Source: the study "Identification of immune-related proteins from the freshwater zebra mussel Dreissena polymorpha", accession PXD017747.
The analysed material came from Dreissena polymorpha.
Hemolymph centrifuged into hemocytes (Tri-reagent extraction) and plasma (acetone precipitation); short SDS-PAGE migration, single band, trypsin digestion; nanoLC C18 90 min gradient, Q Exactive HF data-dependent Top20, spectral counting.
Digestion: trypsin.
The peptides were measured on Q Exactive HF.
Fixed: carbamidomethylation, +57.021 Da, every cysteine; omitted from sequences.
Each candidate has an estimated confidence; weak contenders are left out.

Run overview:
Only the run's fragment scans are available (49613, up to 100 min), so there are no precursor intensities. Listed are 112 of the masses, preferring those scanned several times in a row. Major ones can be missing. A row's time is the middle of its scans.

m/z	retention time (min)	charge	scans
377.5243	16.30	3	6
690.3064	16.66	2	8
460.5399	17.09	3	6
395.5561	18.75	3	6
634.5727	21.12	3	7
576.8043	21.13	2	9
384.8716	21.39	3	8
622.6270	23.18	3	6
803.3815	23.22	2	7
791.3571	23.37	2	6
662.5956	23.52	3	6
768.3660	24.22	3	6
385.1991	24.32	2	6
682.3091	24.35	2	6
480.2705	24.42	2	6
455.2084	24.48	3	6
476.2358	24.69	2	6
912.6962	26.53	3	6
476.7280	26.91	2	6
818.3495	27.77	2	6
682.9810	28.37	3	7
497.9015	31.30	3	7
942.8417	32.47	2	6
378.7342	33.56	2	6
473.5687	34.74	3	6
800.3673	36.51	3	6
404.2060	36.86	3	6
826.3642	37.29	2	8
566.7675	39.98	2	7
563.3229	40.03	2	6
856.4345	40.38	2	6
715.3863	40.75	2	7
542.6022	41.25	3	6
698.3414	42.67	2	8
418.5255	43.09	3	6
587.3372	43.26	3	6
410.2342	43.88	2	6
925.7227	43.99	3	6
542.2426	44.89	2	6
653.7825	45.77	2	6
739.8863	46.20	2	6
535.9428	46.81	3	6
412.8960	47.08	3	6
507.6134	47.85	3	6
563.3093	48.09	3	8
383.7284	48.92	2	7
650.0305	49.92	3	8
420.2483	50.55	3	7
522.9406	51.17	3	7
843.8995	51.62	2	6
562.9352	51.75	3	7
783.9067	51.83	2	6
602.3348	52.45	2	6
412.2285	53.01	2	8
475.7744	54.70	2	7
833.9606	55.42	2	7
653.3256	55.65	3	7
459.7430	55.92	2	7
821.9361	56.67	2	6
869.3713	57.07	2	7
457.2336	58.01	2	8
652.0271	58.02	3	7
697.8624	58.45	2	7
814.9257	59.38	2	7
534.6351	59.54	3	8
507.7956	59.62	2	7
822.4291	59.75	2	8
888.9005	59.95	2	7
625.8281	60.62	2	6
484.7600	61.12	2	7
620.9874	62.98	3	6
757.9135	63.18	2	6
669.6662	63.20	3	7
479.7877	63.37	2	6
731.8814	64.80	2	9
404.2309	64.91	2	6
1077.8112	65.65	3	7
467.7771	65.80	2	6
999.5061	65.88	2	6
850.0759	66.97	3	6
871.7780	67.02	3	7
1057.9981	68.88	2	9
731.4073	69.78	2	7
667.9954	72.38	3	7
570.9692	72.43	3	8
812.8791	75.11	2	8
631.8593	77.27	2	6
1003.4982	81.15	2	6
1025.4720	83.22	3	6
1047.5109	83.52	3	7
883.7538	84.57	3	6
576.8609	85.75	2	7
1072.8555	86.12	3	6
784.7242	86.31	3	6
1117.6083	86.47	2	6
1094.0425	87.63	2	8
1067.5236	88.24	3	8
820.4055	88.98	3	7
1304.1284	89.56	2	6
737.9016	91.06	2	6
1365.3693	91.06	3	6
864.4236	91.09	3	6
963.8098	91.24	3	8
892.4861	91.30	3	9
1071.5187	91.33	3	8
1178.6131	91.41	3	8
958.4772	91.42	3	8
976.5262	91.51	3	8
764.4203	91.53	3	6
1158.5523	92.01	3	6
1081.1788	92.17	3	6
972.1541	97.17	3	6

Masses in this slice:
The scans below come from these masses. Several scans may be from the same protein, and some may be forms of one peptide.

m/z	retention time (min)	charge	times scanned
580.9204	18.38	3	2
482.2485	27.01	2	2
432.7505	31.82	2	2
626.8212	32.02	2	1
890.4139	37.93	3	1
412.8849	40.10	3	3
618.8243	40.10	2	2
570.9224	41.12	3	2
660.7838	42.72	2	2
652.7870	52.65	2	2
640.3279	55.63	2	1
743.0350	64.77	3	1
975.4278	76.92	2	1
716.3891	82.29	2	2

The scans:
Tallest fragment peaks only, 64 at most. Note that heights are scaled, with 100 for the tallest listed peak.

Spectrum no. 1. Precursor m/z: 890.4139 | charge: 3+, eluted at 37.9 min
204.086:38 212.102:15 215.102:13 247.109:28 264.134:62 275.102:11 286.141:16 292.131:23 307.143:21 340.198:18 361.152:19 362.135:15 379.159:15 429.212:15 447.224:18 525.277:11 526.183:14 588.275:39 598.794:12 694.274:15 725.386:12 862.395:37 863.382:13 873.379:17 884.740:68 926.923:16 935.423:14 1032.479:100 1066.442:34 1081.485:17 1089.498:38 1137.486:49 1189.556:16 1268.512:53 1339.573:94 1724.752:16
Identified fragments: 212.102: internal-NP | 264.134: a2 | 275.102: b2-NH3 | 292.131: b2 | 307.143: y2 | 340.198: internal-PNK | 361.152: b3-H2O | 362.135: b3-NH3 | 379.159: b3 | 525.277: internal-PNKAN | 588.275: b5-H2O | 884.740: precursor-NH3 3+ | 926.923: y16 2+ | 1032.479: y18 2+ | 1066.442: y8 | 1089.498: y19 2+ | 1137.486: y9 | 1189.556: y21 2+ | 1268.512: y10 | 1339.573: y11 | 1724.752: y15
Potential peptides: {"QYSINPNKANTVAMACERGEQCK": "confident, 99%"}

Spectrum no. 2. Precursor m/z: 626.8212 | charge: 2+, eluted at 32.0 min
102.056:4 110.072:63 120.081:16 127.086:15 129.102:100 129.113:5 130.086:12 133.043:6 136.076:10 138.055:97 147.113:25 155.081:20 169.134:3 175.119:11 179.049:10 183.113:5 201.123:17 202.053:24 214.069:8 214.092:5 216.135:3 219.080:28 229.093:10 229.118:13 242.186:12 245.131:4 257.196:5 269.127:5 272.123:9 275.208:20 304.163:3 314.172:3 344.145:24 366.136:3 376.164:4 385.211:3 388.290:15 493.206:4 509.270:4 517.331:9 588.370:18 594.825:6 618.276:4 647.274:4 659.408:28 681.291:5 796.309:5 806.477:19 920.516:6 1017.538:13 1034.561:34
Identified fragments: 102.056: E immonium | 120.081: F immonium | 129.102: y1-H2O | 130.086: y1-NH3 | 147.113: y1 | 155.081: b2-CH4SO | 219.080: b2 | 257.196: y2-H2O | 272.123: internal-AAE | 275.208: y2 | 314.172: internal-AEL | 376.164: internal-NNF | 388.290: y3 | 509.270: y9-NH3 2+ | 517.331: y4 | 588.370: y5 | 594.825: precursor-CH4SO 2+ | 659.408: y6 | 806.477: y7 | 920.516: y8 | 1017.538: y9-NH3 | 1034.561: y9
Potential peptides: {"AM[+15.9949]NNFAAELKK": "confident, 99%"}

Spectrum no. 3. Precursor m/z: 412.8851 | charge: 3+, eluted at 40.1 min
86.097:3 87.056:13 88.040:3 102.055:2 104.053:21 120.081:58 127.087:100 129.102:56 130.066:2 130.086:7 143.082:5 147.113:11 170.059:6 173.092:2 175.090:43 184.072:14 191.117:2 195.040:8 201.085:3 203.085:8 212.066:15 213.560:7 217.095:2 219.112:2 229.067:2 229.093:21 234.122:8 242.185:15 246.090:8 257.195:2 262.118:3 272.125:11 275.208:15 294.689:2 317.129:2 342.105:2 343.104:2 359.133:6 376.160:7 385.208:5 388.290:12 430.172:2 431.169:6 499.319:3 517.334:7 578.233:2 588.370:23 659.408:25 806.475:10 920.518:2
Against scan 2, the neutral mass is about 15.99 Da lighter. The peaks in common include that scan's y1, y2, y3, y4, y5, y6, y7 and y8. Moved by the same mass: scan 2's b2 to 203.085.
Identified fragments: 86.097: L/I immonium | 87.056: N immonium | 102.055: E immonium | 104.053: M immonium | 120.081: F immonium | 129.102: y1-H2O | 130.086: y1-NH3 | 143.082: internal-AA | 147.113: y1 | 173.092: internal-AE-CO | 175.090: a2 | 191.117: internal-FA-CO | 201.085: internal-AE | 203.085: b2 | 219.112: internal-FA | 229.093: internal-NN | 234.122: internal-NF-CO | 242.185: internal-LK | 246.090: internal-MN | 257.195: y2-H2O | 262.118: internal-NF | 272.125: internal-AAE | 275.208: y2 | 294.689: y5 2+ | 317.129: b3 | 376.160: internal-NNF | 385.208: internal-AAEL | 388.290: y3 | 431.169: b4 | 499.319: y4-H2O | 517.334: y4 | 578.233: b5 | 588.370: y5 | 659.408: y6 | 806.475: y7 | 920.518: y8
Potential peptides: {"AMNNFAAELKK": "confident, 99%"}

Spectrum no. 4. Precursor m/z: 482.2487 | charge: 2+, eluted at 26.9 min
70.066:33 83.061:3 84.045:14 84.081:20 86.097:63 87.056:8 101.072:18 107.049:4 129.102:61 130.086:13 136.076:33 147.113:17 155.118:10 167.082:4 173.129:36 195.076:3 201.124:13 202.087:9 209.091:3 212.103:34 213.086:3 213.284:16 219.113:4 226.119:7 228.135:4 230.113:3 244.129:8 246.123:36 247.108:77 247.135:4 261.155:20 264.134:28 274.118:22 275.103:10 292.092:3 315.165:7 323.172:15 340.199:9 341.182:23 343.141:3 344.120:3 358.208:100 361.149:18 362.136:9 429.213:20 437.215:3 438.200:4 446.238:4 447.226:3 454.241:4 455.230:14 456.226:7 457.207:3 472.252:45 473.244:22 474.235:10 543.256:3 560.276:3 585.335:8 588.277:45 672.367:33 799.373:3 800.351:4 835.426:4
Identified fragments: 70.066: P immonium | 84.045: Q-NH3 immonium | 84.081: K-NH3 immonium | 86.097: L/I immonium | 87.056: N immonium | 101.072: a1 | 129.102: y1-H2O | 130.086: y1-NH3 | 136.076: Y immonium | 147.113: y1 | 173.129: internal-SI-CO | 201.124: internal-SI | 212.103: internal-NP | 228.135: internal-IN | 244.129: y2-NH3 | 261.155: y2 | 264.134: a2 | 274.118: b2-H2O | 275.103: b2-NH3 | 315.165: internal-SIN | 340.199: y3-H2O | 341.182: y3-NH3 | 358.208: y3 | 361.149: b3-H2O | 362.136: b3-NH3 | 454.241: y4-H2O | 472.252: y4 | 473.244: precursor-H2O 2+ | 474.235: b4-H2O | 585.335: y5 | 588.277: b5-H2O | 672.367: y6 | 799.373: b7-H2O | 800.351: b7-NH3 | 835.426: y7
Potential peptides: {"QYSINPNK": "confident, 99%"}

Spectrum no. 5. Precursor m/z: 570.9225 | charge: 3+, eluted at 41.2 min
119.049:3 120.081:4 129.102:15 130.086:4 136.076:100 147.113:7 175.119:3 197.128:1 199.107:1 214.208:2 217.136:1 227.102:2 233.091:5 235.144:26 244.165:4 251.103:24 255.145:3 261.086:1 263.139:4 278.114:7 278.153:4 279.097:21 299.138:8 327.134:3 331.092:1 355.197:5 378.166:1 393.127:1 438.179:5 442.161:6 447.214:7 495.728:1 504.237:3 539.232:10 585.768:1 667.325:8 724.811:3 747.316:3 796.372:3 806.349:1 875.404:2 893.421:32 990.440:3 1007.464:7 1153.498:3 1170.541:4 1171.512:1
Identified fragments: 129.102: y1-H2O | 130.086: y1-NH3 | 136.076: Y immonium | 147.113: y1 | 199.107: internal-PE-CO | 227.102: internal-PE | 235.144: a2 | 251.103: internal-YD-CO | 263.139: b2 | 278.114: internal-YN | 278.153: y2 | 279.097: internal-YD | 299.138: internal-YY-CO | 327.134: internal-YY | 355.197: internal-PEK | 378.166: b3 | 393.127: internal-TCM | 438.179: y3 | 442.161: internal-YDY | 447.214: y7 2+ | 495.728: y8-NH3 2+ | 504.237: y8 2+ | 539.232: y4 | 585.768: y9 2+ | 667.325: y5 | 724.811: y11 2+ | 747.316: internal-PEKTCM | 796.372: y6 | 806.349: y12 2+ | 875.404: y7-H2O | 893.421: y7 | 990.440: y8-NH3 | 1007.464: y8 | 1153.498: y9-NH3 | 1170.541: y9
Potential peptides: {"VYDYYNPEKTCMK": "confident, 99%"}

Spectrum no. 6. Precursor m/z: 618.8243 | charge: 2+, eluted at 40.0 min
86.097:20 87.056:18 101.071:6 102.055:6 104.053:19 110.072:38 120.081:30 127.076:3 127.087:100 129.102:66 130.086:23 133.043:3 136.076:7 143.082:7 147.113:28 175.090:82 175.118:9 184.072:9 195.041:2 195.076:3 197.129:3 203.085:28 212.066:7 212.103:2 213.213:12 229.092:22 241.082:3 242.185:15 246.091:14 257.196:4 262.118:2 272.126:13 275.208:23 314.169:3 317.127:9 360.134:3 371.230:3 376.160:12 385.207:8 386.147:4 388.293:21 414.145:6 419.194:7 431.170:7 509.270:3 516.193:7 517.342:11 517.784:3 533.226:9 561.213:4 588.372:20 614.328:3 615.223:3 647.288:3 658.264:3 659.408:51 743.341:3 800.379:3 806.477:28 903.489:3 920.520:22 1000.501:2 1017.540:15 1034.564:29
The same neutral mass as scan 3, in a different charge state and at about the same time. Recurring here: that scan's b4, y1, y2, y3, y5, y6, y7 and y8.
Identified fragments: 86.097: L/I immonium | 87.056: N immonium | 102.055: E immonium | 104.053: M immonium | 120.081: F immonium | 129.102: y1-H2O | 130.086: y1-NH3 | 143.082: internal-AA | 147.113: y1 | 175.090: a2 | 203.085: b2 | 229.092: internal-NN | 242.185: internal-LK | 246.091: internal-MN | 257.196: y2-H2O | 262.118: internal-NF | 272.126: internal-AAE | 275.208: y2 | 314.169: internal-AEL | 317.127: b3 | 360.134: internal-MNN | 371.230: internal-ELK | 376.160: internal-NNF | 385.207: internal-AAEL | 388.293: y3 | 414.145: b4-NH3 | 419.194: internal-FAAE | 431.170: b4 | 509.270: y9-NH3 2+ | 517.784: y9 2+ | 561.213: b5-NH3 | 588.372: y5 | 659.408: y6 | 806.477: y7 | 903.489: y8-NH3 | 920.520: y8 | 1017.540: y9-NH3 | 1034.564: y9
Potential peptides: {"AMNNFAAELKK": "confident, 99%"}

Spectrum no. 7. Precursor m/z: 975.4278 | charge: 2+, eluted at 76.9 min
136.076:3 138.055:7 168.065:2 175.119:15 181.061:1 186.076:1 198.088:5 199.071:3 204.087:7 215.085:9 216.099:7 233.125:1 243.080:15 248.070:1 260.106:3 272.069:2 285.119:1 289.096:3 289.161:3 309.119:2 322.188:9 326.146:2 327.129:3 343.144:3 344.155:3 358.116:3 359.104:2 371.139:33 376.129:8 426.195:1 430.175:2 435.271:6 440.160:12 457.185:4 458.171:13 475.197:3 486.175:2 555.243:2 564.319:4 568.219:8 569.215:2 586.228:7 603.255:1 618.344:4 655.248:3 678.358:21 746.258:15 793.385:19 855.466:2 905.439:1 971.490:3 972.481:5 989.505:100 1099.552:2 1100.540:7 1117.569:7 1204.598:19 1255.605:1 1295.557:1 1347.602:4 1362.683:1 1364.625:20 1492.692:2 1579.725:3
Identified fragments: 175.119: y1 | 260.106: b2 | 322.188: y2 | 326.146: internal-QSQ-H2O | 344.155: internal-QSQ | 358.116: internal-SQC-H2O | 371.139: b3-NH3 | 376.129: internal-SQC | 435.271: y3 | 457.185: b4-H2O | 458.171: b4-NH3 | 475.197: b4 | 564.319: y4 | 586.228: b5-NH3 | 603.255: b5 | 746.258: b6-NH3 | 972.481: y8 | 1100.540: y9 | 1347.602: y11
Potential peptides: {"CVQSQCSQPVDD[-18.0106]ELFR": "possible, 45%", "CVQSQCSQPVD[-18.0106]DELFR": "possible, 45%", "another sequence or form": "unlikely, 10%"}
Same sequence; the site is what is uncertain.

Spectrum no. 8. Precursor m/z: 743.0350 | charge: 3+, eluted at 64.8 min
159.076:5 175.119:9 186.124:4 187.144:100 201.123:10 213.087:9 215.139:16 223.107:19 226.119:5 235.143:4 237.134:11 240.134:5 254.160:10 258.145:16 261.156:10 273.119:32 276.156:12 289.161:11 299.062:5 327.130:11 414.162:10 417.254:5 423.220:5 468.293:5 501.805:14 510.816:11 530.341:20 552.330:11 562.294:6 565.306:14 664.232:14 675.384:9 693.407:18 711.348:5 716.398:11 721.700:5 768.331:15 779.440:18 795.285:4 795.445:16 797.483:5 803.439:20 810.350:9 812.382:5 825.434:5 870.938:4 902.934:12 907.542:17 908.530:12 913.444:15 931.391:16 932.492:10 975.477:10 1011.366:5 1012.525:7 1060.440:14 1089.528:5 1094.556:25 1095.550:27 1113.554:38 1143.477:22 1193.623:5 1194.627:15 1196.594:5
Identified fragments: 187.144: a2 | 215.139: b2 | 258.145: y2-H2O | 276.156: y2 | 423.220: y3 | 501.805: b9-H2O 2+ | 510.816: b9 2+ | 721.700: precursor-CH4SO 3+ | 768.331: y6 | 779.440: b7 | 902.934: b15 2+ | 907.542: b8 | 931.391: y7 | 1060.440: y8 | 1143.477: y9-CH4SO
Potential peptides: {"TLPK[+27.9949]PVDKLM[+15.9949]EYACNFEK": "unlikely, 35%", "TLPKPVDK[+27.9949]LM[+15.9949]EYACNFEK": "unlikely, 30%", "T[+27.9949]LPKPVDKLM[+15.9949]EYACNFEK": "unlikely, 10%", "[+27.9949]-TLPKPVDKLM[+15.9949]EYACNFEK": "unlikely, 5%", "another sequence or form": "unlikely, 20%"}
Same sequence; the site is what is uncertain.

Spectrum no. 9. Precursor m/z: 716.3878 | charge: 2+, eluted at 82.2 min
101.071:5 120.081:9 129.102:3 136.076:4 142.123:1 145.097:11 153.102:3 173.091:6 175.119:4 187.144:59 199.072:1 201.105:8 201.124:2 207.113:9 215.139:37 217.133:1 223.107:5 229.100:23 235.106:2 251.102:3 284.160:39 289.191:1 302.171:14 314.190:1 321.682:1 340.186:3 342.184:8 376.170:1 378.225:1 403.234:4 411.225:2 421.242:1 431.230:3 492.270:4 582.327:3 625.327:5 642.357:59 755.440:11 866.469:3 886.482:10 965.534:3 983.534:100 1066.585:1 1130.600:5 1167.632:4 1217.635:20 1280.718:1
Identified fragments: 120.081: F immonium | 175.119: y1 | 187.144: a2 | 201.105: internal-PM-CO | 201.124: internal-LS | 207.113: internal-SF-CO | 215.139: b2 | 229.100: internal-PM | 235.106: internal-SF | 284.160: b3-H2O | 302.171: b3 | 321.682: y6 2+ | 340.186: internal-PLE | 342.184: internal-PMI | 376.170: internal-FPM | 378.225: y7 2+ | 411.225: internal-PLEA | 431.230: b4-H2O | 492.270: y9 2+ | 625.327: y6-NH3 | 642.357: y6 | 755.440: y7 | 886.482: y8 | 983.534: y9 | 1130.600: y10 | 1217.635: y11
Potential peptides: {"TLSFPMIPLEAGR": "likely, 75%", "another sequence or form": "unlikely, 25%"}

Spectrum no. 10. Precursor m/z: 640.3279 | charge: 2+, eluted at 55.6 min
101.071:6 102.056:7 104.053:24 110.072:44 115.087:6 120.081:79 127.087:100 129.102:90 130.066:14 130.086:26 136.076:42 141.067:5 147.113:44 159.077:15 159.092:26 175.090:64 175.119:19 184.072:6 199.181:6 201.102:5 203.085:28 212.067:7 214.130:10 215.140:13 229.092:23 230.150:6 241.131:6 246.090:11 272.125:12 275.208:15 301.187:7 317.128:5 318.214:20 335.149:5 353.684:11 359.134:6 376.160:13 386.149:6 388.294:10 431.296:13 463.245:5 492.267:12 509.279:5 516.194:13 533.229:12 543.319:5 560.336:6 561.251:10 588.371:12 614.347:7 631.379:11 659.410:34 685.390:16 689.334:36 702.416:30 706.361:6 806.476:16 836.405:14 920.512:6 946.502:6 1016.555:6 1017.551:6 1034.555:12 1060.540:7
Against scan 6, this peptide measures about 43.01 Da heavier. Recurring here: that scan's b2, b3 and y1. Moved by the same mass: scan 6's y2 to 318.214, y3 to 431.296, y5 to 631.379, y6 to 702.416.
Identified fragments: 102.056: E immonium | 104.053: M immonium | 120.081: F immonium | 129.102: y1-H2O | 130.086: y1-NH3 | 147.113: y1 | 175.090: a2 | 203.085: b2 | 272.125: internal-AAE | 301.187: y2-NH3 | 317.128: b3 | 318.214: y2 | 376.160: internal-NNF | 431.296: y3 | 543.319: y4-NH3 | 560.336: y4 | 614.347: y5-NH3 | 631.379: y5 | 685.390: y6-NH3 | 702.416: y6 | 946.502: y8-NH3 | 1060.540: y9-NH3
Potential peptides: {"AMNNFAAELK[+43.0058]K": "likely, 70%", "[+43.0058]-AMNNFAAELKK": "unlikely, 10%", "another sequence or form": "unlikely, 20%"}
Same sequence; the site is what is uncertain.

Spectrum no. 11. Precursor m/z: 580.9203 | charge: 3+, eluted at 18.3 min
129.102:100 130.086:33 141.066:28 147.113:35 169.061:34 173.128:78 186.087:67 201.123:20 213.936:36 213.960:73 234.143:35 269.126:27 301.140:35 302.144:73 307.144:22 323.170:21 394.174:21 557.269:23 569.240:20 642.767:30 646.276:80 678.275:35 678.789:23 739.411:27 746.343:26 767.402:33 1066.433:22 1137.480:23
Compared with scan 1, this peptide measures about 928.48 Da lighter. Shared peaks include scan 1's y2, y8 and y9.
Identified fragments: 129.102: y1-H2O | 130.086: y1-NH3 | 147.113: y1 | 169.061: b2-NH3 | 186.087: b2 | 269.126: b3-H2O | 307.144: y2 | 569.240: y9 2+ | 642.767: y10 2+ | 646.276: y11-CH4SO 2+ | 678.275: y11 2+ | 1066.433: y8 | 1137.480: y9
Potential peptides: {"ANTVAM[+15.9949]ACERGEQCK": "confident, 99%"}

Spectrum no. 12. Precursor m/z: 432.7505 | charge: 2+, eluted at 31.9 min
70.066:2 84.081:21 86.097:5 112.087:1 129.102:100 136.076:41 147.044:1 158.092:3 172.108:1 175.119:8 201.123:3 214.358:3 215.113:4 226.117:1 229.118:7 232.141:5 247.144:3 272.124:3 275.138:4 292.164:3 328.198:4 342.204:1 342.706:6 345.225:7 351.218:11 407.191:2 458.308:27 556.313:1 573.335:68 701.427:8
Identified fragments: 84.081: K-NH3 immonium | 86.097: L/I immonium | 112.087: R-NH3 immonium | 136.076: Y immonium | 158.092: y1-NH3 | 175.119: y1 | 201.123: internal-DL-CO | 215.113: y2-NH3 | 229.118: internal-DL | 232.141: y2 | 275.138: b2-NH3 | 292.164: b2 | 328.198: y3-NH3 | 342.204: internal-DLL | 342.706: y6-NH3 2+ | 345.225: y3 | 351.218: y6 2+ | 407.191: b3 | 458.308: y4 | 556.313: y5-NH3 | 573.335: y5 | 701.427: y6
Potential peptides: {"YKDLLGR": "confident, 99%"}

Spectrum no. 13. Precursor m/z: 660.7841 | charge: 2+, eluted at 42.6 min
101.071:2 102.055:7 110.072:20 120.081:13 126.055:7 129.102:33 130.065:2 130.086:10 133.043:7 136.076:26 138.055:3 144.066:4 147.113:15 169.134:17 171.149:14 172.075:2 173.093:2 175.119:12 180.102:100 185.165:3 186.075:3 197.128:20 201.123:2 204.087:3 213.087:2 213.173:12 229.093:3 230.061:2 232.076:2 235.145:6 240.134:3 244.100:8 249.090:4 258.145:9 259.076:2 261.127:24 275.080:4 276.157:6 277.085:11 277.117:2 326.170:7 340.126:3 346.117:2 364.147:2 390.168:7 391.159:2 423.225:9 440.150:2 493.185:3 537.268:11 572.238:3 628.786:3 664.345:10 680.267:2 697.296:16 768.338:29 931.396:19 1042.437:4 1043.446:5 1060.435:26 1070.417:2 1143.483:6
Identified fragments: 102.055: E immonium | 120.081: F immonium | 129.102: y1-H2O | 130.086: y1-NH3 | 133.043: C(cam) immonium | 136.076: Y immonium | 147.113: y1 | 197.128: b2-CH4SO | 258.145: y2-H2O | 261.127: b2 | 276.157: y2 | 326.170: b3-CH4SO | 346.117: internal-ACN | 364.147: internal-EYA | 390.168: b3 | 391.159: internal-NFE | 423.225: y3 | 440.150: internal-M[+15.9949]EY | 493.185: internal-ACNF | 537.268: y4 | 628.786: precursor-CH4SO 2+ | 680.267: y5-NH3 | 697.296: y5 | 768.338: y6 | 931.396: y7 | 1042.437: y8-H2O | 1060.435: y8 | 1143.483: y9-CH4SO
Potential peptides: {"LM[+15.9949]EYACNFEK": "confident, 99%"}

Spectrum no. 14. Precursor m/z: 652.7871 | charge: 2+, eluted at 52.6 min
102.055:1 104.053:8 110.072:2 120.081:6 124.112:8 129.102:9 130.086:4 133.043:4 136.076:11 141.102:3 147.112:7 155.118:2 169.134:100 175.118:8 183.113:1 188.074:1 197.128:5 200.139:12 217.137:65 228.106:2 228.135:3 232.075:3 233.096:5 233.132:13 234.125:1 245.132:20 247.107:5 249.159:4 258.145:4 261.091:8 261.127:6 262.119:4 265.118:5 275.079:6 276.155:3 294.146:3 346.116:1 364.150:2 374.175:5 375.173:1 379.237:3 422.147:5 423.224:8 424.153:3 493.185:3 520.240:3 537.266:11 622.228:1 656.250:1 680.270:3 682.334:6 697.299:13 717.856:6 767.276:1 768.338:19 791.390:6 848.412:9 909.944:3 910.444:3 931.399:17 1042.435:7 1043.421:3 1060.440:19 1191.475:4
Against scan 13, this peptide measures about 15.99 Da lighter. Recurring here: that scan's y1, y2, y3, y4, y5, y6, y7 and y8. Shifted by that mass: scan 13's b2 to 245.132, b3 to 374.175.
Identified fragments: 102.055: E immonium | 104.053: M immonium | 120.081: F immonium | 129.102: y1-H2O | 130.086: y1-NH3 | 133.043: C(cam) immonium | 136.076: Y immonium | 147.112: y1 | 217.137: a2 | 232.075: internal-AC | 233.096: internal-ME-CO | 234.125: internal-NF-CO | 245.132: b2 | 258.145: y2-H2O | 261.091: internal-ME | 262.119: internal-NF | 275.079: internal-CN | 276.155: y2 | 346.116: internal-ACN | 364.150: internal-EYA | 374.175: b3 | 422.147: internal-CNF | 423.224: y3 | 424.153: internal-MEY | 493.185: internal-ACNF | 520.240: y4-NH3 | 537.266: y4 | 680.270: y5-NH3 | 697.299: y5 | 768.338: y6 | 931.399: y7 | 1042.435: y8-H2O | 1043.421: y8-NH3 | 1060.440: y8 | 1191.475: y9
Potential peptides: {"LMEYACNFEK": "confident, 99%"}

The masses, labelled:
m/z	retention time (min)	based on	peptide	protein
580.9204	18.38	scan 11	ANTVAM[+15.9949]ACERGEQCK	NTR domain-containing protein (A0A9D4E2J1)
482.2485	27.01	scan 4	QYSINPNK	NTR domain-containing protein (A0A9D4E2J1)
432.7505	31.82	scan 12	YKDLLGR	NTR domain-containing protein (A0A9D4E2J1)
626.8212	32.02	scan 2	AM[+15.9949]NNFAAELKK	NTR domain-containing protein (A0A9D4E2J1)
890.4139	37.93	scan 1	QYSINPNKANTVAMACERGEQCK	NTR domain-containing protein (A0A9D4E2J1)
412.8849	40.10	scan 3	AMNNFAAELKK	NTR domain-containing protein (A0A9D4E2J1)
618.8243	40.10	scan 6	AMNNFAAELKK	NTR domain-containing protein (A0A9D4E2J1)
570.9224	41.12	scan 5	VYDYYNPEKTCMK	NTR domain-containing protein (A0A9D4E2J1)
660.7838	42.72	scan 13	LM[+15.9949]EYACNFEK	NTR domain-containing protein (A0A9D4E2J1)
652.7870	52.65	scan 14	LMEYACNFEK	NTR domain-containing protein (A0A9D4E2J1)
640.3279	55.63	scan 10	AMNNFAAELK[+43.0058]K (site uncertain)	NTR domain-containing protein (A0A9D4E2J1)
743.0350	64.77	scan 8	TLPK[+27.9949]PVDKLM[+15.9949]EYACNFEK (only a guess)	NTR domain-containing protein (A0A9D4E2J1), if the peptide is right
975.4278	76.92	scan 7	CVQSQCSQPVDD[-18.0106]ELFR (site uncertain)	NTR domain-containing protein (A0A9D4E2J1)
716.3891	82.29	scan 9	TLSFPMIPLEAGR (uncertain)	-

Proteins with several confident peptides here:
- Scans 1, 2, 3, 4, 5, 6, 7, 10, 11, 12, 13 and 14: 8 peptides of NTR domain-containing protein (DPMN_172131, A0A9D4E2J1). These scans cover residues 1545-1596, 1619-1628 and 1724-1741 of its 1747 residues. Scan 8 may belong here too.